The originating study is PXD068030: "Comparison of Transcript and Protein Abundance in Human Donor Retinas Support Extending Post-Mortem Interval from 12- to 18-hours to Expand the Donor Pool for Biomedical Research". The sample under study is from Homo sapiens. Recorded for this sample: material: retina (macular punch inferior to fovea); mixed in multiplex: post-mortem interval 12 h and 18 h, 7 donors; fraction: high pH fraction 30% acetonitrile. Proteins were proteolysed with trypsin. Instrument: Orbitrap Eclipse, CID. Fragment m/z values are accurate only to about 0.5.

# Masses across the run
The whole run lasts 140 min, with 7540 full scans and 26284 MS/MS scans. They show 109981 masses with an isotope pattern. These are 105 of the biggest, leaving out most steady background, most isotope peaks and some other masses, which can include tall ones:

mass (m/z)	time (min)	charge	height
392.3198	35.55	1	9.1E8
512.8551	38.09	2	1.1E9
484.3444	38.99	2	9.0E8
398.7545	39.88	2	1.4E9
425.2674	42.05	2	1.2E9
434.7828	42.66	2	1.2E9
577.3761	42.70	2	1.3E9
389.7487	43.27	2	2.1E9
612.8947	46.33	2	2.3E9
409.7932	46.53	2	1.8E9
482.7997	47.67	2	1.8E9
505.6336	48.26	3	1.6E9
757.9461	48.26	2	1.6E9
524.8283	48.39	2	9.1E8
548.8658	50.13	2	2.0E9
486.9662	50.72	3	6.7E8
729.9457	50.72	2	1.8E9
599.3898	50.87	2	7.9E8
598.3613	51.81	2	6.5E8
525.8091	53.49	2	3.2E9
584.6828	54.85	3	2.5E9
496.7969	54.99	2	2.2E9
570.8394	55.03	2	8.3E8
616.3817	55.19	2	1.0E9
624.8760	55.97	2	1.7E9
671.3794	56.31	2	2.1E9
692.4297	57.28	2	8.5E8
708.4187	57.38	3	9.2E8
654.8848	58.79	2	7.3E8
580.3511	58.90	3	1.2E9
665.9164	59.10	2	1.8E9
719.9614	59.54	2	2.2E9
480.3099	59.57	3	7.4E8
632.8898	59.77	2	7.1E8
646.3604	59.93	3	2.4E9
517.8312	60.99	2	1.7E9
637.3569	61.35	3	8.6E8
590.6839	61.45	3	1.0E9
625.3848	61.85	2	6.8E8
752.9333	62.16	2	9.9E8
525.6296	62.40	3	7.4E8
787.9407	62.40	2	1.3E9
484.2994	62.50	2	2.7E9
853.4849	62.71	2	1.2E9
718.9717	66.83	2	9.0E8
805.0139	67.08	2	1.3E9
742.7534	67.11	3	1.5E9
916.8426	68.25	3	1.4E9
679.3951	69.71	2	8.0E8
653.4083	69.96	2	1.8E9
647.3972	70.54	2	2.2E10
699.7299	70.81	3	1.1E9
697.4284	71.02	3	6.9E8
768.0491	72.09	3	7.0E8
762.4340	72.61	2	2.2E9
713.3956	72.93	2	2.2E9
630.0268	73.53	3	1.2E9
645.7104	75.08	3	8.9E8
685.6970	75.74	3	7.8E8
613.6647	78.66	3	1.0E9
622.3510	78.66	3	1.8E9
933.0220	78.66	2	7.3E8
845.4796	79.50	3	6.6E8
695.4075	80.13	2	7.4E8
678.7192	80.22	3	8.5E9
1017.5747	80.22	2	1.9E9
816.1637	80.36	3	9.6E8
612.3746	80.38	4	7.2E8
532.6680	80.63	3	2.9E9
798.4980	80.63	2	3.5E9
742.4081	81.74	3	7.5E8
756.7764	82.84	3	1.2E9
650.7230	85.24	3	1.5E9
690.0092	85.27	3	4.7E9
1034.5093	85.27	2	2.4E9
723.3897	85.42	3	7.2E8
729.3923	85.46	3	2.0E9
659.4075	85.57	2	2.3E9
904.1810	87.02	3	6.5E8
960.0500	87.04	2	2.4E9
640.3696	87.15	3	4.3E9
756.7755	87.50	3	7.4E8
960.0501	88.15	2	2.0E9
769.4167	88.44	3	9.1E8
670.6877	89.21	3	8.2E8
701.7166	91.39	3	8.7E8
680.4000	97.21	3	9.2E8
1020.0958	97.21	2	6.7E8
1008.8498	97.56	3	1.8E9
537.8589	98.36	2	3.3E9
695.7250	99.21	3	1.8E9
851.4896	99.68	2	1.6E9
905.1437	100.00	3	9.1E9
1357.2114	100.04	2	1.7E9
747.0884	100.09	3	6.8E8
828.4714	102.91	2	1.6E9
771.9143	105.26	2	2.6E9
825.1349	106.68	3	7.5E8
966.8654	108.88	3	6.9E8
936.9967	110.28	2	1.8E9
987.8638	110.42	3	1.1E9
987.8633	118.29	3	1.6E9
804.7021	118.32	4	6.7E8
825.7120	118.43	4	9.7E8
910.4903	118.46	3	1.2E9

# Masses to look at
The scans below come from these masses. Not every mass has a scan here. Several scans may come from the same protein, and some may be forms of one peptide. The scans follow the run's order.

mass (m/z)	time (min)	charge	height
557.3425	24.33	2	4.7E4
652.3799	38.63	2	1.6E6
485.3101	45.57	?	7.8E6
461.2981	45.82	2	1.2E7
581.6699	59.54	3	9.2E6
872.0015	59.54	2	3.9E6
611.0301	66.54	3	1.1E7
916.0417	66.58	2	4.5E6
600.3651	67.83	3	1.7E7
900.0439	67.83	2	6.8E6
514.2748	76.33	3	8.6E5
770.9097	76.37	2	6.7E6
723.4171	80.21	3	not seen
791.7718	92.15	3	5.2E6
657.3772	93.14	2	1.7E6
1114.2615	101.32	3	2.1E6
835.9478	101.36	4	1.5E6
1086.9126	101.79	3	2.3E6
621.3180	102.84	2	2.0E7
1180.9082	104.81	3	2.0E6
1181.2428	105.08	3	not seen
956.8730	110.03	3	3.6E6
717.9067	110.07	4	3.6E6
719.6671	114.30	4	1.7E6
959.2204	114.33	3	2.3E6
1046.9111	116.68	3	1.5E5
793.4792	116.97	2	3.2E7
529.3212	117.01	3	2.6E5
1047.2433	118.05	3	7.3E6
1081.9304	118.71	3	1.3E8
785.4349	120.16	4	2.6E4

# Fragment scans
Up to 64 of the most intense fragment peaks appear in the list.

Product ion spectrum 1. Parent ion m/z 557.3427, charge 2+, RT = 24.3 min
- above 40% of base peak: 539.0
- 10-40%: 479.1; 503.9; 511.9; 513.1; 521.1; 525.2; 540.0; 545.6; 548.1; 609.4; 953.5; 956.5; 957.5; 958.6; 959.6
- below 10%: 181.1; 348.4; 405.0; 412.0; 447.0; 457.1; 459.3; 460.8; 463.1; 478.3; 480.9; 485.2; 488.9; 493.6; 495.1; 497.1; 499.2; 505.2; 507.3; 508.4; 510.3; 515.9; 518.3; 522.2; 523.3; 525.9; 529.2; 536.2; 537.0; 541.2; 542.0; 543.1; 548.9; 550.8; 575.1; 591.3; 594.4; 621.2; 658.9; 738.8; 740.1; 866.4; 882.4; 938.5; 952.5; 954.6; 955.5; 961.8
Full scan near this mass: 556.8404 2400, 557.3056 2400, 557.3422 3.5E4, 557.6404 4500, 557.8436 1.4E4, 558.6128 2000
Likeliest peptide: not identified

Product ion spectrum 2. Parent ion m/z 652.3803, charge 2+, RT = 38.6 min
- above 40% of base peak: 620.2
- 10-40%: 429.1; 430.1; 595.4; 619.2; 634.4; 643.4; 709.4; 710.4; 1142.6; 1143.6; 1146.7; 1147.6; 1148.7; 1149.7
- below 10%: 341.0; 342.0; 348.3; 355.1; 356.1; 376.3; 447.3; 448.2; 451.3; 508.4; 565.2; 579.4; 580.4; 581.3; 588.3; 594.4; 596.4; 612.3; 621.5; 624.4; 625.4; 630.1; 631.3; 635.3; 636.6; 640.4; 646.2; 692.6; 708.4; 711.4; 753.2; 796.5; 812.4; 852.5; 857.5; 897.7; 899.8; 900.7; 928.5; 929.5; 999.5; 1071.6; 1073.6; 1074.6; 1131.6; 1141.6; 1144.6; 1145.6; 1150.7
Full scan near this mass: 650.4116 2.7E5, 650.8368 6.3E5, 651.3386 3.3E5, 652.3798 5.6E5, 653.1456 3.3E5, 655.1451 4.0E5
Likeliest peptide: (+304.21)-M(+15.99)GSLGSK(+304.21) (prob. 85%)
Annotation: 451.3 -> y1 | 595.4 -> y3 | 709.4 -> b4 | 643.4 -> precursor-H2O²⁺ | 710.4 -> b4 isotope

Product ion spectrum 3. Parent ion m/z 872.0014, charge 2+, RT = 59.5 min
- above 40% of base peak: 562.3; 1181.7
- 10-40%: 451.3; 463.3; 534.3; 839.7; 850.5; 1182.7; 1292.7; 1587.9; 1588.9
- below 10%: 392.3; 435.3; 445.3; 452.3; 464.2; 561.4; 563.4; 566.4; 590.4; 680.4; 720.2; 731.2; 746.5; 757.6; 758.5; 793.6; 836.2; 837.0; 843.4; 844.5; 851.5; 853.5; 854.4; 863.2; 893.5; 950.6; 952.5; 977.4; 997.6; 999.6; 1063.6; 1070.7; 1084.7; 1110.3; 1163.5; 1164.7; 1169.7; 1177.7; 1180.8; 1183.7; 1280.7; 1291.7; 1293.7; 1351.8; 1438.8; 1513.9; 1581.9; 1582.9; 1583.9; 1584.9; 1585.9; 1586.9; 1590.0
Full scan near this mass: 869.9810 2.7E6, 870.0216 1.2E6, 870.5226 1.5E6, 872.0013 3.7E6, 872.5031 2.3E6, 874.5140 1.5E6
Likeliest peptide: (+304.21)-SAVPSFGINDK(+304.21) (prob. 99%)
Annotation: 451.3 -> y1 | 566.4 -> y2 | 680.4 -> y3 | 793.6 -> y4 | 850.5 -> y5 | 997.6 -> y6 | 1084.7 -> y7 | 1181.7 -> y8 | 1280.7 -> y9 | 1351.8 -> y10 | 392.3 -> b1 | 463.3 -> b2 | 562.3 -> b3 | 746.5 -> b5 | 893.5 -> b6 | 950.6 -> b7 | 1063.6 -> b8 | 1177.7 -> b9 | 1292.7 -> b10 | 1164.7 -> y8-NH3 | 445.3 -> b2-H2O | 435.3 -> a2 | 534.3 -> a3 | 863.2 -> precursor-H2O²⁺ | 452.3 -> y1 isotope | 464.2 -> b2 isotope | 563.4 -> b3 isotope | 851.5 -> y5 isotope | 1182.7 -> y8 isotope | 1293.7 -> b10 isotope

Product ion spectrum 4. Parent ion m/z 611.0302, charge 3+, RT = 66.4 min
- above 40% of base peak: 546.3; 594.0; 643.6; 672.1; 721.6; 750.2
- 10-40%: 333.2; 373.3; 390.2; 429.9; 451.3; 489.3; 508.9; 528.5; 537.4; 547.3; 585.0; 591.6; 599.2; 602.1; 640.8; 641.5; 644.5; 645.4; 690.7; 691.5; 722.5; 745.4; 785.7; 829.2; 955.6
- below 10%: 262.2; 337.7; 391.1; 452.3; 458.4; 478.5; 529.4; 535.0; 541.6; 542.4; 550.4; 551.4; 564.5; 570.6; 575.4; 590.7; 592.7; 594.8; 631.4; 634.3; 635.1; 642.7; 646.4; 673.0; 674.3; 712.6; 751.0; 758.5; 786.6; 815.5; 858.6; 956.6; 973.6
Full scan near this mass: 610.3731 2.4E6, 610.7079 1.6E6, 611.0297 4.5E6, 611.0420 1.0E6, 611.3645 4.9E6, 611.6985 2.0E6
Likeliest peptide: (+304.21)-AAGAVALGTGLVGVGASR (prob. 99%)
Annotation: 262.2 -> y2 | 333.2 -> y3 | 390.2 -> y4 | 489.3 -> y5 | 546.3 -> y6 | 645.4 -> y7 | 758.5 -> y8 | 815.5 -> y9 | 973.6 -> y11 | 575.4 -> b4 | 674.3 -> b5 | 745.4 -> b6 | 858.6 -> b7 | 508.9 -> b9²⁺ | 537.4 -> b10²⁺ | 594.0 -> b11²⁺ | 643.6 -> b12²⁺ | 672.1 -> b13²⁺ | 721.6 -> b14²⁺ | 750.2 -> b15²⁺ | 785.7 -> b16²⁺ | 829.2 -> b17²⁺ | 955.6 -> y11-H2O | 528.5 -> b10-H2O²⁺ | 585.0 -> b11-H2O²⁺ | 712.6 -> b14-H2O²⁺ | 391.1 -> y4 isotope | 547.3 -> y6 isotope | 956.6 -> y11-H2O isotope

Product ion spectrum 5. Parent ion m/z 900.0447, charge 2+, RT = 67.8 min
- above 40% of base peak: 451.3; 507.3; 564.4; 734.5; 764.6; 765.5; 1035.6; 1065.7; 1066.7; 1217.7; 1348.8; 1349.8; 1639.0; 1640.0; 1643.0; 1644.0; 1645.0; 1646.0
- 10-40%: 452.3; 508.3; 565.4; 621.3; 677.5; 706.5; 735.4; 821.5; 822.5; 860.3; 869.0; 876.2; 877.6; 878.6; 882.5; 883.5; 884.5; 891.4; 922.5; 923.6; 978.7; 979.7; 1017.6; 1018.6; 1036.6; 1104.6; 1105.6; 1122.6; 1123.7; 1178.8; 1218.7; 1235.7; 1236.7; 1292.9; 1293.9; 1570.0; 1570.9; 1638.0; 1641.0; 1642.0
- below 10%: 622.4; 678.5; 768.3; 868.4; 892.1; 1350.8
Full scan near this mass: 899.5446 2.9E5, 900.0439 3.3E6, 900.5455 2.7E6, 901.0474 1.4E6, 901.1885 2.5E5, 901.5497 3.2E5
Likeliest peptide: (+304.21)-SDNISTISILK(+304.21) (prob. 99%)
Annotation: 451.3 -> y1 | 564.4 -> y2 | 677.5 -> y3 | 764.6 -> y4 | 877.6 -> y5 | 978.7 -> y6 | 1065.7 -> y7 | 1178.8 -> y8 | 1292.9 -> y9 | 507.3 -> b2 | 621.3 -> b3 | 734.5 -> b4 | 821.5 -> b5 | 922.5 -> b6 | 1035.6 -> b7 | 1122.6 -> b8 | 1235.7 -> b9 | 1348.8 -> b10 | 1017.6 -> b7-H2O | 1104.6 -> b8-H2O | 1217.7 -> b9-H2O | 706.5 -> a4 | 891.4 -> precursor-H2O²⁺ | 452.3 -> y1 isotope | 508.3 -> b2 isotope | 565.4 -> y2 isotope | 622.4 -> b3 isotope | 678.5 -> y3 isotope | 735.4 -> b4 isotope | 765.5 -> y4 isotope | 822.5 -> b5 isotope | 878.6 -> y5 isotope | 923.6 -> b6 isotope | 979.7 -> y6 isotope | 1036.6 -> b7 isotope | 1066.7 -> y7 isotope | 1123.7 -> b8 isotope | 1218.7 -> b9-H2O isotope | 1236.7 -> b9 isotope | 1293.9 -> y9 isotope

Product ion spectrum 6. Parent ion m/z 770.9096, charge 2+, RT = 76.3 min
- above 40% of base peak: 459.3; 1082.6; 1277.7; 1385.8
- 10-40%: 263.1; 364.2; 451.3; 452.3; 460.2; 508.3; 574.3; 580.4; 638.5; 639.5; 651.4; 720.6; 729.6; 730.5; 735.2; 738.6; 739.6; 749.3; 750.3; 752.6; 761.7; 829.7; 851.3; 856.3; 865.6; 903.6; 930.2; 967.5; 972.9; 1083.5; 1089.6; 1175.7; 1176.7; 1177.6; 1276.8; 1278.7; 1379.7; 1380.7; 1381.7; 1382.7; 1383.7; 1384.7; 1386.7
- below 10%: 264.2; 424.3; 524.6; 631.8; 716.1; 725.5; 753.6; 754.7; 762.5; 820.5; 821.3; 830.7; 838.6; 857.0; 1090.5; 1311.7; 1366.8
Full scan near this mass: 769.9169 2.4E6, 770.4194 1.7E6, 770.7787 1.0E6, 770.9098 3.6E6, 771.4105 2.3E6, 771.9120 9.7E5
Likeliest peptide: (+304.21)-FWSLEDGLNR (prob. 99%)
Annotation: 459.3 -> y4 | 574.3 -> y5 | 903.6 -> y8 | 1089.6 -> y9 | 452.3 -> b1 | 638.5 -> b2 | 725.5 -> b3 | 838.6 -> b4 | 967.5 -> b5 | 1082.6 -> b6 | 1366.8 -> b9 | 820.5 -> b4-H2O | 424.3 -> a1 | 460.2 -> y4 isotope | 1083.5 -> b6 isotope | 1090.5 -> y9 isotope

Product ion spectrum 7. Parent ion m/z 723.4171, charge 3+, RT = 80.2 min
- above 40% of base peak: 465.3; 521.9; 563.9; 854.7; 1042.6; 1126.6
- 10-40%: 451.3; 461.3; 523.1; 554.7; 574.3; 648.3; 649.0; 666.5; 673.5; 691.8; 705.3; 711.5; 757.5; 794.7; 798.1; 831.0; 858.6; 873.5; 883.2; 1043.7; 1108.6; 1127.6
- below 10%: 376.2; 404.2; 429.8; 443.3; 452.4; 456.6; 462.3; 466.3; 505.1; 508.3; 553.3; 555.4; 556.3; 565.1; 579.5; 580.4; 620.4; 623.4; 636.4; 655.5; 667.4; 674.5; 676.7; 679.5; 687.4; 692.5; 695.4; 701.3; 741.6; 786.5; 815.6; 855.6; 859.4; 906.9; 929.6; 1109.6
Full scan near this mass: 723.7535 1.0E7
Likeliest peptide: (+304.21)-APTVGQALPGVGELLGTQR (prob. 99%)
Annotation: 404.2 -> y3 | 461.3 -> y4 | 574.3 -> y5 | 687.4 -> y6 | 873.5 -> y8 | 1126.6 -> y11 | 563.9 -> y11²⁺ | 620.4 -> y12²⁺ | 376.2 -> b1 | 673.5 -> b4 | 858.6 -> b6 | 929.6 -> b7 | 465.3 -> b7²⁺ | 1042.6 -> b8 | 521.9 -> b8²⁺ | 648.3 -> b11²⁺ | 741.6 -> b13²⁺ | 854.7 -> b15²⁺ | 883.2 -> b16²⁺ | 443.3 -> y4-H2O | 1108.6 -> y11-H2O | 655.5 -> b4-H2O | 798.1 -> y16²⁺ or b14²⁺ | 462.3 -> y4 isotope | 674.5 -> b4 isotope | 1043.7 -> b8 isotope | 1127.6 -> y11 isotope

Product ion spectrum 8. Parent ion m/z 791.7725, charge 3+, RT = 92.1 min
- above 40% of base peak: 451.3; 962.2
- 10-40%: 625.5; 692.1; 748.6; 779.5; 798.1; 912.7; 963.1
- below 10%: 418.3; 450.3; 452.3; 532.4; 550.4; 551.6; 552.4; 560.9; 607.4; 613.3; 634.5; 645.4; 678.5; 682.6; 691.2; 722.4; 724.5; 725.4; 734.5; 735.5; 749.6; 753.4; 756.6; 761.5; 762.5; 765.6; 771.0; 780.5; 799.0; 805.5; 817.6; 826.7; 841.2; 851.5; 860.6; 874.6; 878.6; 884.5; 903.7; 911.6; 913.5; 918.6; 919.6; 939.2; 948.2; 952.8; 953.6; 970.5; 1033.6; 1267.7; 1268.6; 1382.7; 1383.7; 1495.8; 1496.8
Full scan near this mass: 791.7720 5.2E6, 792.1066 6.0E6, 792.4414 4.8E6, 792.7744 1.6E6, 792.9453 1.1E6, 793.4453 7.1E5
Likeliest peptide: (+304.21)-GGILC(+57.02)IDSFDIVGDGVK(+304.21) (prob. 99%)
Annotation: 451.3 -> y1 | 550.4 -> y2 | 607.4 -> y3 | 722.4 -> y4 | 779.5 -> y5 | 878.6 -> y6 | 645.4 -> b4 | 805.5 -> b5 | 918.6 -> b6 | 1033.6 -> b7 | 560.9 -> b8²⁺ | 1267.7 -> b9 | 634.5 -> b9²⁺ | 1382.7 -> b10 | 692.1 -> b10²⁺ | 1495.8 -> b11 | 748.6 -> b11²⁺ | 798.1 -> b12²⁺ | 826.7 -> b13²⁺ | 962.2 -> b16²⁺ | 761.5 -> y5-H2O | 860.6 -> y6-H2O | 625.5 -> b9-H2O²⁺ | 912.7 -> b15²⁺ or y14-H2O²⁺ | 452.3 -> y1 isotope | 780.5 -> y5 isotope | 919.6 -> b6 isotope | 1268.6 -> b9 isotope | 1383.7 -> b10 isotope | 1496.8 -> b11 isotope

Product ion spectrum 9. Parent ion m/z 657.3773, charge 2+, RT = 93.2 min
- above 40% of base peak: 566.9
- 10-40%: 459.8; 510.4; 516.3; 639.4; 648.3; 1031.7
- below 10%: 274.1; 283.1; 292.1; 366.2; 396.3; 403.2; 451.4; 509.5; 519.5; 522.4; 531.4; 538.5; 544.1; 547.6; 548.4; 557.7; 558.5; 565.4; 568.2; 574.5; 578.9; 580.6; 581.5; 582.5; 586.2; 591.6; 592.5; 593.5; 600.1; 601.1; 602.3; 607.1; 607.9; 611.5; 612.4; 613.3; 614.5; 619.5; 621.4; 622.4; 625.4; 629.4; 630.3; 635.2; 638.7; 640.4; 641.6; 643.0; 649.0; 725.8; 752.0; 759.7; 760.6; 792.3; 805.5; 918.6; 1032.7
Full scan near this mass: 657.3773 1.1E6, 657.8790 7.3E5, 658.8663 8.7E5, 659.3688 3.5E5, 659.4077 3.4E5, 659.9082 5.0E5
Likeliest peptide: (+304.21)-NC(+57.02)LLLLTY (prob. 80%)
Annotation: 283.1 -> y2 | 396.3 -> y3 | 622.4 -> y5 | 805.5 -> b4 | 918.6 -> b5 | 1031.7 -> b6 | 648.3 -> precursor-H2O²⁺ | 1032.7 -> b6 isotope

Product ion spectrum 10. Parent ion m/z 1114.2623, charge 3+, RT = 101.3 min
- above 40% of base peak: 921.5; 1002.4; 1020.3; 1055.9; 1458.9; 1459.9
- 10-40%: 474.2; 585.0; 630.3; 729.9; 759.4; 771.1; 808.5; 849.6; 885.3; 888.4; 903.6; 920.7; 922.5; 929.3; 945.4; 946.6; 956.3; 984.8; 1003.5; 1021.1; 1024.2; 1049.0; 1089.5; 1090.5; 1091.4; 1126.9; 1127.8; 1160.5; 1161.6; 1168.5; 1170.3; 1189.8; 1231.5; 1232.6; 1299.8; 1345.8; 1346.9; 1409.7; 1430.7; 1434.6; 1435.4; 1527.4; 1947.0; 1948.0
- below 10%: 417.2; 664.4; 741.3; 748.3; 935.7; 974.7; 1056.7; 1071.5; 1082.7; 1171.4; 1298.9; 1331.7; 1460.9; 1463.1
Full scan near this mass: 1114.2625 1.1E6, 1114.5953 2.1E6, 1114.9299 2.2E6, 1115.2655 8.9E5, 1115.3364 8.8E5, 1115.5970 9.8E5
Likeliest peptide: (+304.21)-SSLESIPLTLLPAAAAAGAAAASGGEEGVGGAGGR (prob. 90%)
Annotation: 417.2 -> y5 | 474.2 -> y6 | 630.3 -> y8 | 759.4 -> y9 | 888.4 -> y10 | 945.4 -> y11 | 1002.4 -> y12 | 1089.5 -> y13 | 1160.5 -> y14 | 1231.5 -> y15 | 1430.7 -> y18 | 808.5 -> b5 | 921.5 -> b6 | 1345.8 -> b10 | 1458.9 -> b11 | 729.9 -> b11²⁺ | 920.7 -> b16²⁺ | 956.3 -> b17²⁺ | 984.8 -> b18²⁺ | 1020.3 -> b19²⁺ | 1055.9 -> b20²⁺ | 1091.4 -> b21²⁺ | 1126.9 -> b22²⁺ | 1170.3 -> b23²⁺ | 1434.6 -> b29²⁺ | 1463.1 -> b30²⁺ | 741.3 -> y9-H2O | 1071.5 -> y13-H2O | 903.6 -> b6-H2O | 1189.8 -> b24-H2O²⁺ | 885.3 -> b15²⁺ or y23-NH3²⁺ | 922.5 -> b6 isotope | 946.6 -> y11 isotope | 1003.5 -> y12 isotope | 1090.5 -> y13 isotope | 1161.6 -> y14 isotope | 1346.9 -> b10 isotope | 1459.9 -> b11 isotope

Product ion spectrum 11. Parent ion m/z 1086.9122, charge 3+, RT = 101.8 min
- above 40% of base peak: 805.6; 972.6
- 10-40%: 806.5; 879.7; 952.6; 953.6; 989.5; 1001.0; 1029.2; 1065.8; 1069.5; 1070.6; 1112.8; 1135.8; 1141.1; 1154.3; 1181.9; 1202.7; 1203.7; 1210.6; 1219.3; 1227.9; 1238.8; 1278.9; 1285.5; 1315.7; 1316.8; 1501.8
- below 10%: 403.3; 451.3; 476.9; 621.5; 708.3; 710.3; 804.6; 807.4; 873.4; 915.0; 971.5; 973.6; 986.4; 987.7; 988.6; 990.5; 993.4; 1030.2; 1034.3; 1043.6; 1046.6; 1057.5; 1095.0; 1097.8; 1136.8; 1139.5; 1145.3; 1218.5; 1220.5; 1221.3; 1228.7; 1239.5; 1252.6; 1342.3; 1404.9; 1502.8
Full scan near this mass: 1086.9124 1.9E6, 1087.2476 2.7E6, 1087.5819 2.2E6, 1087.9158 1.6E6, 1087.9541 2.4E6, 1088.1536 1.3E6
Likeliest peptide: YLQTALEGLGGVIDAGGETQGYLFPSGLK(+304.21) (prob. 99%)
Annotation: 451.3 -> y1 | 621.5 -> y3 | 708.3 -> y4 | 805.6 -> y5 | 403.3 -> y5²⁺ | 952.6 -> y6 | 476.9 -> y6²⁺ | 1065.8 -> y7 | 1228.7 -> y8 | 879.7 -> y14²⁺ | 915.0 -> y15²⁺ | 972.6 -> y16²⁺ | 1029.2 -> y17²⁺ | 1135.8 -> y20²⁺ | 1220.5 -> y22²⁺ | 1285.5 -> y23²⁺ | 989.5 -> b9 | 1046.6 -> b10 | 1202.7 -> b12 | 1315.7 -> b13 | 1501.8 -> b15 | 873.4 -> b18²⁺ | 987.7 -> b20²⁺ | 1097.8 -> b22²⁺ | 1154.3 -> b23²⁺ | 1227.9 -> b24²⁺ | 1404.9 -> b28²⁺ | 1069.5 -> y18-H2O²⁺ | 971.5 -> b9-H2O | 1218.5 -> b24-H2O²⁺ | 806.5 -> y5 isotope | 953.6 -> y6 isotope | 990.5 -> b9 isotope | 1203.7 -> b12 isotope | 1316.8 -> b13 isotope | 1502.8 -> b15 isotope

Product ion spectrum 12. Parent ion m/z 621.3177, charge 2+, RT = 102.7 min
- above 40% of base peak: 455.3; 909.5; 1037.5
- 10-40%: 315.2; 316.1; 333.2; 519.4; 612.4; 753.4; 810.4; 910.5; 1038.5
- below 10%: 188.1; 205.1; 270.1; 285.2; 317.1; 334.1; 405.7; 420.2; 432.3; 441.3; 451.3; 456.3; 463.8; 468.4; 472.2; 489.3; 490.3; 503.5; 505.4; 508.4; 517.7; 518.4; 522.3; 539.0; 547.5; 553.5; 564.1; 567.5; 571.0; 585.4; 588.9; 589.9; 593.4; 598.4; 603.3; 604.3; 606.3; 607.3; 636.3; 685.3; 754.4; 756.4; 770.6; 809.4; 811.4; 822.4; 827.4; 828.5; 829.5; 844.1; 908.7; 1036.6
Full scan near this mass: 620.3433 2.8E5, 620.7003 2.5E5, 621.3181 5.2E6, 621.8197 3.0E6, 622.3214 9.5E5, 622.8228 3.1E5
Likeliest peptide: (+304.21)-DWFGVQW (prob. 99%)
Annotation: 205.1 -> y1 | 333.2 -> y2 | 432.3 -> y3 | 489.3 -> y4 | 636.3 -> y5 | 420.2 -> b1 | 606.3 -> b2 | 753.4 -> b3 | 810.4 -> b4 | 909.5 -> b5 | 1037.5 -> b6 | 188.1 -> y1-NH3 | 315.2 -> y2-H2O | 612.4 -> precursor-H2O²⁺ | 490.3 -> y4 isotope | 607.3 -> b2 isotope | 754.4 -> b3 isotope | 811.4 -> b4 isotope | 910.5 -> b5 isotope | 1038.5 -> b6 isotope

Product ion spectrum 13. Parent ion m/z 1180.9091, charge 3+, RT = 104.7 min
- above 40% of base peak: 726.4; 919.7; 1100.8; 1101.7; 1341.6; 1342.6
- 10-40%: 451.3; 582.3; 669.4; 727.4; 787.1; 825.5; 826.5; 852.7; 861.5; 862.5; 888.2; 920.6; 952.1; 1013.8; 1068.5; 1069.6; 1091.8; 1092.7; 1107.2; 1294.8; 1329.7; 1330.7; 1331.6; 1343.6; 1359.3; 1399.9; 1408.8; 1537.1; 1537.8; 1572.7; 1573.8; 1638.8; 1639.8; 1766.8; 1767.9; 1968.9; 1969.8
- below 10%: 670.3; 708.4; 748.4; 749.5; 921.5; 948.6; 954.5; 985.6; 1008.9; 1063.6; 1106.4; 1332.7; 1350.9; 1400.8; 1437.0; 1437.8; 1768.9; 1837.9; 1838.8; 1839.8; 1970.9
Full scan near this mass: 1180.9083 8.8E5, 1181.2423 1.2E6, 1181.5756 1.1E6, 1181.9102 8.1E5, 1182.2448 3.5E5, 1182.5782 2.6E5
Likeliest peptide: (+304.21)-QWEISDDYPSLQAMGWFNNEVGSMK(+304.21) (prob. 99%)
Annotation: 451.3 -> y1 | 582.3 -> y2 | 669.4 -> y3 | 726.4 -> y4 | 825.5 -> y5 | 954.5 -> y6 | 1068.5 -> y7 | 1329.7 -> y9 | 1572.7 -> y11 | 787.1 -> y11²⁺ | 852.7 -> y12²⁺ | 888.2 -> y13²⁺ | 952.1 -> y14²⁺ | 1008.9 -> y15²⁺ | 1100.8 -> y17²⁺ | 748.4 -> b3 | 861.5 -> b4 | 948.6 -> b5 | 1063.6 -> b6 | 1341.6 -> b8 | 1638.8 -> b11 | 1766.8 -> b12 | 1837.9 -> b13 | 919.7 -> b13²⁺ | 1968.9 -> b14 | 1013.8 -> b15²⁺ | 1106.4 -> b16²⁺ | 1437.0 -> b22²⁺ | 708.4 -> y4-H2O | 670.3 -> y3 isotope | 727.4 -> y4 isotope | 826.5 -> y5 isotope | 862.5 -> b4 isotope | 1069.6 -> y7 isotope | 1342.6 -> b8 isotope | 1573.8 -> y11 isotope | 1838.8 -> b13 isotope

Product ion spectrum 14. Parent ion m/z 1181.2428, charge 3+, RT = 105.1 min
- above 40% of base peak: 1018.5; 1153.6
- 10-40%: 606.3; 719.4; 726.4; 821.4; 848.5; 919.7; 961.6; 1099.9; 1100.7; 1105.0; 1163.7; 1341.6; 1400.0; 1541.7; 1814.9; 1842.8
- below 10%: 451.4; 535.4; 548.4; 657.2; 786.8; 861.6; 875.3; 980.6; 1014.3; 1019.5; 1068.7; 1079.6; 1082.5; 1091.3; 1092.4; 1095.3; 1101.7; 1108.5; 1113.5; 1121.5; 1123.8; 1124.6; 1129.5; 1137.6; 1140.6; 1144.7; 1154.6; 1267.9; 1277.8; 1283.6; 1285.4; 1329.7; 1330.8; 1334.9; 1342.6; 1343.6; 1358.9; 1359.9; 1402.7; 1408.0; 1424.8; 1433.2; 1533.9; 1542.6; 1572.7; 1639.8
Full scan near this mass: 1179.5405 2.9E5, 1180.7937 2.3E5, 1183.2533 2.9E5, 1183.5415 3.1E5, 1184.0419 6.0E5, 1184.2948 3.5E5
Likeliest peptide: (+304.21)-QWEISDDYPSLQAMGWFNNEVGSMK(+304.21) picked at isotope +1 (prob. 90%)
Annotation: 451.4 -> y1 | 726.4 -> y4 | 1068.7 -> y7 | 1329.7 -> y9 | 1572.7 -> y11 | 861.6 -> b4 | 1341.6 -> b8 | 919.7 -> b13²⁺ | 1358.9 -> b20²⁺ | 1330.8 -> y9 isotope | 1342.6 -> b8 isotope

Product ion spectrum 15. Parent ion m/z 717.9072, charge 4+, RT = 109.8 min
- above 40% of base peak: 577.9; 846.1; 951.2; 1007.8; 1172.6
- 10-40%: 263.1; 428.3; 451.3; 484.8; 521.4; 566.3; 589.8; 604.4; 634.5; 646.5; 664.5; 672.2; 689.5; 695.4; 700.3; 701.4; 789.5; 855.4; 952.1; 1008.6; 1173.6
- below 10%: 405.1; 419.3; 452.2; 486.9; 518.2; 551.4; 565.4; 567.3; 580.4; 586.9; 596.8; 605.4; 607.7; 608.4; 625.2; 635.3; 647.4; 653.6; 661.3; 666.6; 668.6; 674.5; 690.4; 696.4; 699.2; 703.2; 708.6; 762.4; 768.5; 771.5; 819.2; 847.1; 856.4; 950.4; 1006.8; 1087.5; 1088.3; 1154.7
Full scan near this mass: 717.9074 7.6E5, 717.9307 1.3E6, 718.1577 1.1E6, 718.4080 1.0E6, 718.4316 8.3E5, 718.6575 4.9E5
Likeliest peptide: (+304.21)-AADAEPLEIILHLPLLC(+57.02)EDK(+304.21) (prob. 90%)
Annotation: 451.3 -> y1 | 566.3 -> y2 | 695.4 -> y3 | 855.4 -> y4 | 428.3 -> y4²⁺ | 484.8 -> y5²⁺ | 589.8 -> y7²⁺ | 646.5 -> y8²⁺ | 771.5 -> y10²⁺ | 703.2 -> y15³⁺ | 762.4 -> b5 | 664.5 -> b10²⁺ | 789.5 -> b12²⁺ | 846.1 -> b13²⁺ | 951.2 -> b15²⁺ | 1007.8 -> b16²⁺ | 950.4 -> y5-H2O | 419.3 -> a2 | 452.2 -> y1 isotope | 567.3 -> y2 isotope | 696.4 -> y3 isotope | 856.4 -> y4 isotope

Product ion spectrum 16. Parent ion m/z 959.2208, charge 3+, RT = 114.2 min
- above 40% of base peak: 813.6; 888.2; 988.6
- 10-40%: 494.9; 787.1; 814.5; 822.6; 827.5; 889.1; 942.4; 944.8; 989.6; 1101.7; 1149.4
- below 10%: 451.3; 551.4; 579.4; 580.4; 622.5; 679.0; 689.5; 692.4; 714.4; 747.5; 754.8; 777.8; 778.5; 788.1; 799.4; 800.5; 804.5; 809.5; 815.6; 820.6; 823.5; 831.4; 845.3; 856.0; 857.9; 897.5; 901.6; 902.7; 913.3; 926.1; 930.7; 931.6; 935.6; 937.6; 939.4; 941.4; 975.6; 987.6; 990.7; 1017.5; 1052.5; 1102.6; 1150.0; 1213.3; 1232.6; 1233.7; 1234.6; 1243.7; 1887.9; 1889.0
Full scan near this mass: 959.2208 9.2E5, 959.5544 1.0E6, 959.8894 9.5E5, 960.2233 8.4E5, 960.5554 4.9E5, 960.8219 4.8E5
Likeliest peptide: (+304.21)-NLVALEEGLLDTAMLPAQLQK(+304.21) (prob. 99%)
Annotation: 451.3 -> y1 | 579.4 -> y2 | 692.4 -> y3 | 820.6 -> y4 | 988.6 -> y6 | 494.9 -> y6²⁺ | 1101.7 -> y7 | 551.4 -> y7²⁺ | 1232.6 -> y8 | 1243.7 -> b9 | 679.0 -> b10²⁺ | 787.1 -> b12²⁺ | 822.6 -> b13²⁺ | 888.2 -> b14²⁺ | 1887.9 -> b15 | 1149.4 -> b19²⁺ | 1213.3 -> b20²⁺ | 813.6 -> b13-H2O²⁺ | 935.6 -> b15-H2O²⁺ | 944.8 -> b15²⁺ or b6 | 989.6 -> y6 isotope | 1102.6 -> y7 isotope | 1233.7 -> y8 isotope | 1889.0 -> b15 isotope

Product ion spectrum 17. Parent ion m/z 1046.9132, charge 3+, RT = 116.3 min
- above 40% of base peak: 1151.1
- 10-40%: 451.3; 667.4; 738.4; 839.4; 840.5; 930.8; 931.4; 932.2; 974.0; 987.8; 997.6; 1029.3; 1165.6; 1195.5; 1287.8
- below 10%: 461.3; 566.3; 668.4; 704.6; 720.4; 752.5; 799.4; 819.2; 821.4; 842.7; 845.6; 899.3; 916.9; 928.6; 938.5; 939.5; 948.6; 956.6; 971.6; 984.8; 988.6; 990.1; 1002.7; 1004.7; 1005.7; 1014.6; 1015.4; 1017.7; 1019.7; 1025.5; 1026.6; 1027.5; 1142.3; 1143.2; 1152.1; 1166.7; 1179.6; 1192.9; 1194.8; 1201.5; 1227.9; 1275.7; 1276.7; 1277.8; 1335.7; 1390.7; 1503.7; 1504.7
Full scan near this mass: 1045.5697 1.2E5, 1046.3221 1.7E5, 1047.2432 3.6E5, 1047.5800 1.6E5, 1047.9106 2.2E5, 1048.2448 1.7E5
Likeliest peptide: (+304.21)-GVPQIEVTFDIDANGILNVTATDK(+304.21) (prob. 99%)
Annotation: 451.3 -> y1 | 566.3 -> y2 | 667.4 -> y3 | 738.4 -> y4 | 839.4 -> y5 | 938.5 -> y6 | 1165.6 -> y8 | 1335.7 -> y10 | 461.3 -> b2 | 799.4 -> b5 | 928.6 -> b6 | 1027.5 -> b7 | 1275.7 -> b9 | 1390.7 -> b10 | 1503.7 -> b11 | 845.6 -> b13²⁺ | 931.4 -> b15²⁺ | 987.8 -> b16²⁺ | 1151.1 -> b19²⁺ | 720.4 -> y4-H2O | 821.4 -> y5-H2O | 840.5 -> y5 isotope | 939.5 -> y6 isotope | 1166.7 -> y8 isotope | 1276.7 -> b9 isotope | 1504.7 -> b11 isotope

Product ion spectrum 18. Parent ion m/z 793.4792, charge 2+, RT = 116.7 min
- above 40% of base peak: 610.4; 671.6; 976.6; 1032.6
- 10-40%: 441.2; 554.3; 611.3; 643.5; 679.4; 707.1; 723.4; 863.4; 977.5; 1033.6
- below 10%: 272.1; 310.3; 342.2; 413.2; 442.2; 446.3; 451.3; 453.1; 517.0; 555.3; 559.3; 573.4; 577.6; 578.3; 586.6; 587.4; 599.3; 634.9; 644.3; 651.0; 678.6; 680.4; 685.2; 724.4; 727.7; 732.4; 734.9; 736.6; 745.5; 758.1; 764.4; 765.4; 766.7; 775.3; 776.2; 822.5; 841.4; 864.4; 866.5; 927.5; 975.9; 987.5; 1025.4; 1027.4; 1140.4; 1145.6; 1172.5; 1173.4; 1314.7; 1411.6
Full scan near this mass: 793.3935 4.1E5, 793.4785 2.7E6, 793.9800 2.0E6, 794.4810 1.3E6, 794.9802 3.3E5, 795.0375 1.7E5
Likeliest peptide: (+42.01)-MAPVLPLVLPLQPR (prob. 99%)
Annotation: 272.1 -> y2 | 610.4 -> y5 | 723.4 -> y6 | 822.5 -> y7 | 1032.6 -> y9 | 517.0 -> y9²⁺ | 1145.6 -> y10 | 573.4 -> y10²⁺ | 671.6 -> y12²⁺ | 707.1 -> y13²⁺ | 342.2 -> b3 | 441.2 -> b4 | 554.3 -> b5 | 764.4 -> b7 | 863.4 -> b8 | 976.6 -> b9 | 1314.7 -> b12 | 413.2 -> a4 | 442.2 -> b4 isotope | 555.3 -> b5 isotope | 611.3 -> y5 isotope | 724.4 -> y6 isotope | 765.4 -> b7 isotope | 864.4 -> b8 isotope | 977.5 -> b9 isotope | 1033.6 -> y9 isotope

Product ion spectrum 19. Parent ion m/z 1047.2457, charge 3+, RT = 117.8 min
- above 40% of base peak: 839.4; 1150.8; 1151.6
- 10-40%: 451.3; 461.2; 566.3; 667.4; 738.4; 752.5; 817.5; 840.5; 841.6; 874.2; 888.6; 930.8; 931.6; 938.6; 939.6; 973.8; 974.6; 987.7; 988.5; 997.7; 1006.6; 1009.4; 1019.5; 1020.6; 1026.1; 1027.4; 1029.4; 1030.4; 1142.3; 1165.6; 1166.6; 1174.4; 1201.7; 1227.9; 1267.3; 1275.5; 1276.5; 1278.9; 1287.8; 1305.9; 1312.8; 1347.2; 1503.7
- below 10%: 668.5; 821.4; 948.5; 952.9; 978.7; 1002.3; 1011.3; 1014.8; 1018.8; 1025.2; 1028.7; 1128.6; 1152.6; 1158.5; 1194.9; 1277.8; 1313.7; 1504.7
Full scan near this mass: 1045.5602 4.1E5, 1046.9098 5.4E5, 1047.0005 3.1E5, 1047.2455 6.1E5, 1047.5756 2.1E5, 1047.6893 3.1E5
Likeliest peptide: (+304.21)-GVPQIEVTFDIDANGILNVTATDK(+304.21) picked at isotope +1 (prob. 40%); else (+304.21)-GVPQIEVTFDIDAN(+0.98)GILNVTATDK(+304.21) (prob. 40%)
The extra dalton could be deamidation or an isotope peak.
Annotation (first sequence): 451.3 -> y1 | 566.3 -> y2 | 667.4 -> y3 | 738.4 -> y4 | 839.4 -> y5 | 938.6 -> y6 | 1165.6 -> y8 | 461.2 -> b2 | 1128.6 -> b8 | 987.7 -> b16²⁺ | 1150.8 -> b19²⁺ | 821.4 -> y5-H2O | 978.7 -> b16-H2O²⁺ | 668.5 -> y3 isotope | 840.5 -> y5 isotope | 1166.6 -> y8 isotope

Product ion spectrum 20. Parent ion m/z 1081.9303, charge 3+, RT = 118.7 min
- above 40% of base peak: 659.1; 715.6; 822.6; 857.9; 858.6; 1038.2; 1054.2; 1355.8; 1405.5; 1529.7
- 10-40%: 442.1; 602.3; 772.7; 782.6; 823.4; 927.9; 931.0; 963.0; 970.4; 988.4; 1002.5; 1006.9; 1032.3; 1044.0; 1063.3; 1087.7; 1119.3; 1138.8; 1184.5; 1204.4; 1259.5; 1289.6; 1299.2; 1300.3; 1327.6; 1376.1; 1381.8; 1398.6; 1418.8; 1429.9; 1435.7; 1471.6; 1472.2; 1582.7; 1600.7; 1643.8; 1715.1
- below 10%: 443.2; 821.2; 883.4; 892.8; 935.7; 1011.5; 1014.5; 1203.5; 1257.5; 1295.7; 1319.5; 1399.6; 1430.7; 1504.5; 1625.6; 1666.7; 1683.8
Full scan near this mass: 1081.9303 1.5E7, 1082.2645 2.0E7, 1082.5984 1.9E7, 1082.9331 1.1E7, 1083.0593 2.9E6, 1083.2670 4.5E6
Likeliest peptide: (+304.21)-SENVQDLLLLDVAPLSLGLETAGGVMTAL (prob. 60%)
Annotation: 1119.3 -> y12 | 1319.5 -> y14 | 1529.7 -> y16 | 1600.7 -> y17 | 1203.5 -> b8 | 659.1 -> b9²⁺ | 1429.9 -> b10 | 715.6 -> b10²⁺ | 1643.8 -> b12 | 822.6 -> b12²⁺ | 1715.1 -> b13 | 963.0 -> b15²⁺ | 1006.9 -> b16²⁺ | 1063.3 -> b17²⁺ | 1299.2 -> b22²⁺ | 1327.6 -> b23²⁺ | 1355.8 -> b24²⁺ | 1405.5 -> b25²⁺ | 1054.2 -> b17-H2O²⁺ | 1289.6 -> b22-H2O²⁺ | 1430.7 -> b10 isotope

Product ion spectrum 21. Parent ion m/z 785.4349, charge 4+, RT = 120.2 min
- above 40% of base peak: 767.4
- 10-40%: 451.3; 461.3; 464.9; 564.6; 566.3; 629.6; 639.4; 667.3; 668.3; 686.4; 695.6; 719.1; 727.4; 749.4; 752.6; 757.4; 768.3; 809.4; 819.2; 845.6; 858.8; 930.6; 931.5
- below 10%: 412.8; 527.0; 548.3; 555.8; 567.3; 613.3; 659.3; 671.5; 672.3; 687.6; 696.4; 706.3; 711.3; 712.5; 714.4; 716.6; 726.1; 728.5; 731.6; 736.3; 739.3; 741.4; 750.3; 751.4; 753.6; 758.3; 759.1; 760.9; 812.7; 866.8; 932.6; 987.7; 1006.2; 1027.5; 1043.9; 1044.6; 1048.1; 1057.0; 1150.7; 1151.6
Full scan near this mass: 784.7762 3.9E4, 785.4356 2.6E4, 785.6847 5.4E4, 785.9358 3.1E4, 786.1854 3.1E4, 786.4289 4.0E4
The same neutral mass as scan 17, at another charge, but 4 min later. Recurring here: scan 17's b2, b7, b13²⁺, b16²⁺, b19²⁺, y1, y2 and y3.
Likeliest peptide: (+304.21)-GVPQIEVTFDIDANGILNVTATDK(+304.21) (prob. 98%)
Annotation: 451.3 -> y1 | 566.3 -> y2 | 667.3 -> y3 | 760.9 -> y12²⁺ | 1006.2 -> y16²⁺ | 461.3 -> b2 | 686.4 -> b4 | 1027.5 -> b7 | 845.6 -> b13²⁺ | 987.7 -> b16²⁺ | 1150.7 -> b19²⁺ | 548.3 -> y2-H2O | 567.3 -> y2 isotope | 687.6 -> b4 isotope

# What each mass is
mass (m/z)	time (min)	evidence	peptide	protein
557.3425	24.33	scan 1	unknown	-
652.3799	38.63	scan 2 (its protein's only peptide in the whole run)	(+304.21)-M(+15.99)GSLGSK(+304.21)	ARL14 (rests on one peptide)
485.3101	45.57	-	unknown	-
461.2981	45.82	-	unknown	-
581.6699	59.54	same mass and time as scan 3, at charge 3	(+304.21)-SAVPSFGINDK(+304.21)	BBS7
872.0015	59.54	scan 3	(+304.21)-SAVPSFGINDK(+304.21)	BBS7
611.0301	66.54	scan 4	(+304.21)-AAGAVALGTGLVGVGASR	ROM1
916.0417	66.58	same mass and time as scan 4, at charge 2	(+304.21)-AAGAVALGTGLVGVGASR	ROM1
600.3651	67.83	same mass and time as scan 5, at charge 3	(+304.21)-SDNISTISILK(+304.21)	BBS7
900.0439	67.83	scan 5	(+304.21)-SDNISTISILK(+304.21)	BBS7
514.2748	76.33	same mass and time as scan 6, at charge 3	(+304.21)-FWSLEDGLNR	NUDT16L1
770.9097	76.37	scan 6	(+304.21)-FWSLEDGLNR	NUDT16L1
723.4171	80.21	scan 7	(+304.21)-APTVGQALPGVGELLGTQR	SPTBN5
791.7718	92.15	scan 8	(+304.21)-GGILC(+57.02)IDSFDIVGDGVK(+304.21)	BBS7
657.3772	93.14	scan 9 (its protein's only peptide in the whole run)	(+304.21)-NC(+57.02)LLLLTY (uncertain)	FAM98A, if the peptide is right (rests on one peptide)
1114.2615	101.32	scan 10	(+304.21)-SSLESIPLTLLPAAAAAGAAAASGGEEGVGGAGGR	EXOC8
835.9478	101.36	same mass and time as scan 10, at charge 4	(+304.21)-SSLESIPLTLLPAAAAAGAAAASGGEEGVGGAGGR	EXOC8
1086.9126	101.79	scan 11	YLQTALEGLGGVIDAGGETQGYLFPSGLK(+304.21)	ROM1
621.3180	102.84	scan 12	(+304.21)-DWFGVQW	ROM1
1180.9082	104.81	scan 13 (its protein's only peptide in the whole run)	(+304.21)-QWEISDDYPSLQAMGWFNNEVGSMK(+304.21)	CRYBA1 (rests on one peptide)
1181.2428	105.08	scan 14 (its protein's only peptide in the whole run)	(+304.21)-QWEISDDYPSLQAMGWFNNEVGSMK(+304.21) picked at isotope +1	CRYBA1 (rests on one peptide)
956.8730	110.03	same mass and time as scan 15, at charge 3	(+304.21)-AADAEPLEIILHLPLLC(+57.02)EDK(+304.21)	SNU13
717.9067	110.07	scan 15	(+304.21)-AADAEPLEIILHLPLLC(+57.02)EDK(+304.21)	SNU13
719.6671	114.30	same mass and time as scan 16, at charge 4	(+304.21)-NLVALEEGLLDTAMLPAQLQK(+304.21)	SPTBN5
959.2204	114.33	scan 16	(+304.21)-NLVALEEGLLDTAMLPAQLQK(+304.21)	SPTBN5
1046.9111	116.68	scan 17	(+304.21)-GVPQIEVTFDIDANGILNVTATDK(+304.21)	HSPA1A (or a close relative)
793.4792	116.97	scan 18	(+42.01)-MAPVLPLVLPLQPR	ROM1
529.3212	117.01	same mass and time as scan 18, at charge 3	(+42.01)-MAPVLPLVLPLQPR	ROM1
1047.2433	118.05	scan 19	(+304.21)-GVPQIEVTFDIDANGILNVTATDK(+304.21) picked at isotope +1 (only a guess)	HSPA1A (or a close relative), if the peptide is right
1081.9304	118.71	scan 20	(+304.21)-SENVQDLLLLDVAPLSLGLETAGGVMTAL (uncertain)	HSPA1A, if the peptide is right
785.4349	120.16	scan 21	(+304.21)-GVPQIEVTFDIDANGILNVTATDK(+304.21)	HSPA1A (or a close relative)

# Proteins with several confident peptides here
- Scans 3, 5 and 8: 3 peptides of BBSome complex member BBS7 (BBS7, Q8IWZ6). These scans cover residues 239-255, 374-384 and 567-577 of its 715 residues.
- Scans 4, 11, 12 and 18: 4 peptides of Rod outer segment membrane protein 1 (ROM1, Q03395). These scans cover residues 1-14, 68-85, 176-182 and 288-316 of its 351 residues.
- Scans 7 and 16: 2 peptides of Spectrin beta chain, non-erythrocytic 5 (SPTBN5, Q9NRC6). These scans cover residues 2702-2722 and 2812-2830 of its 3674 residues.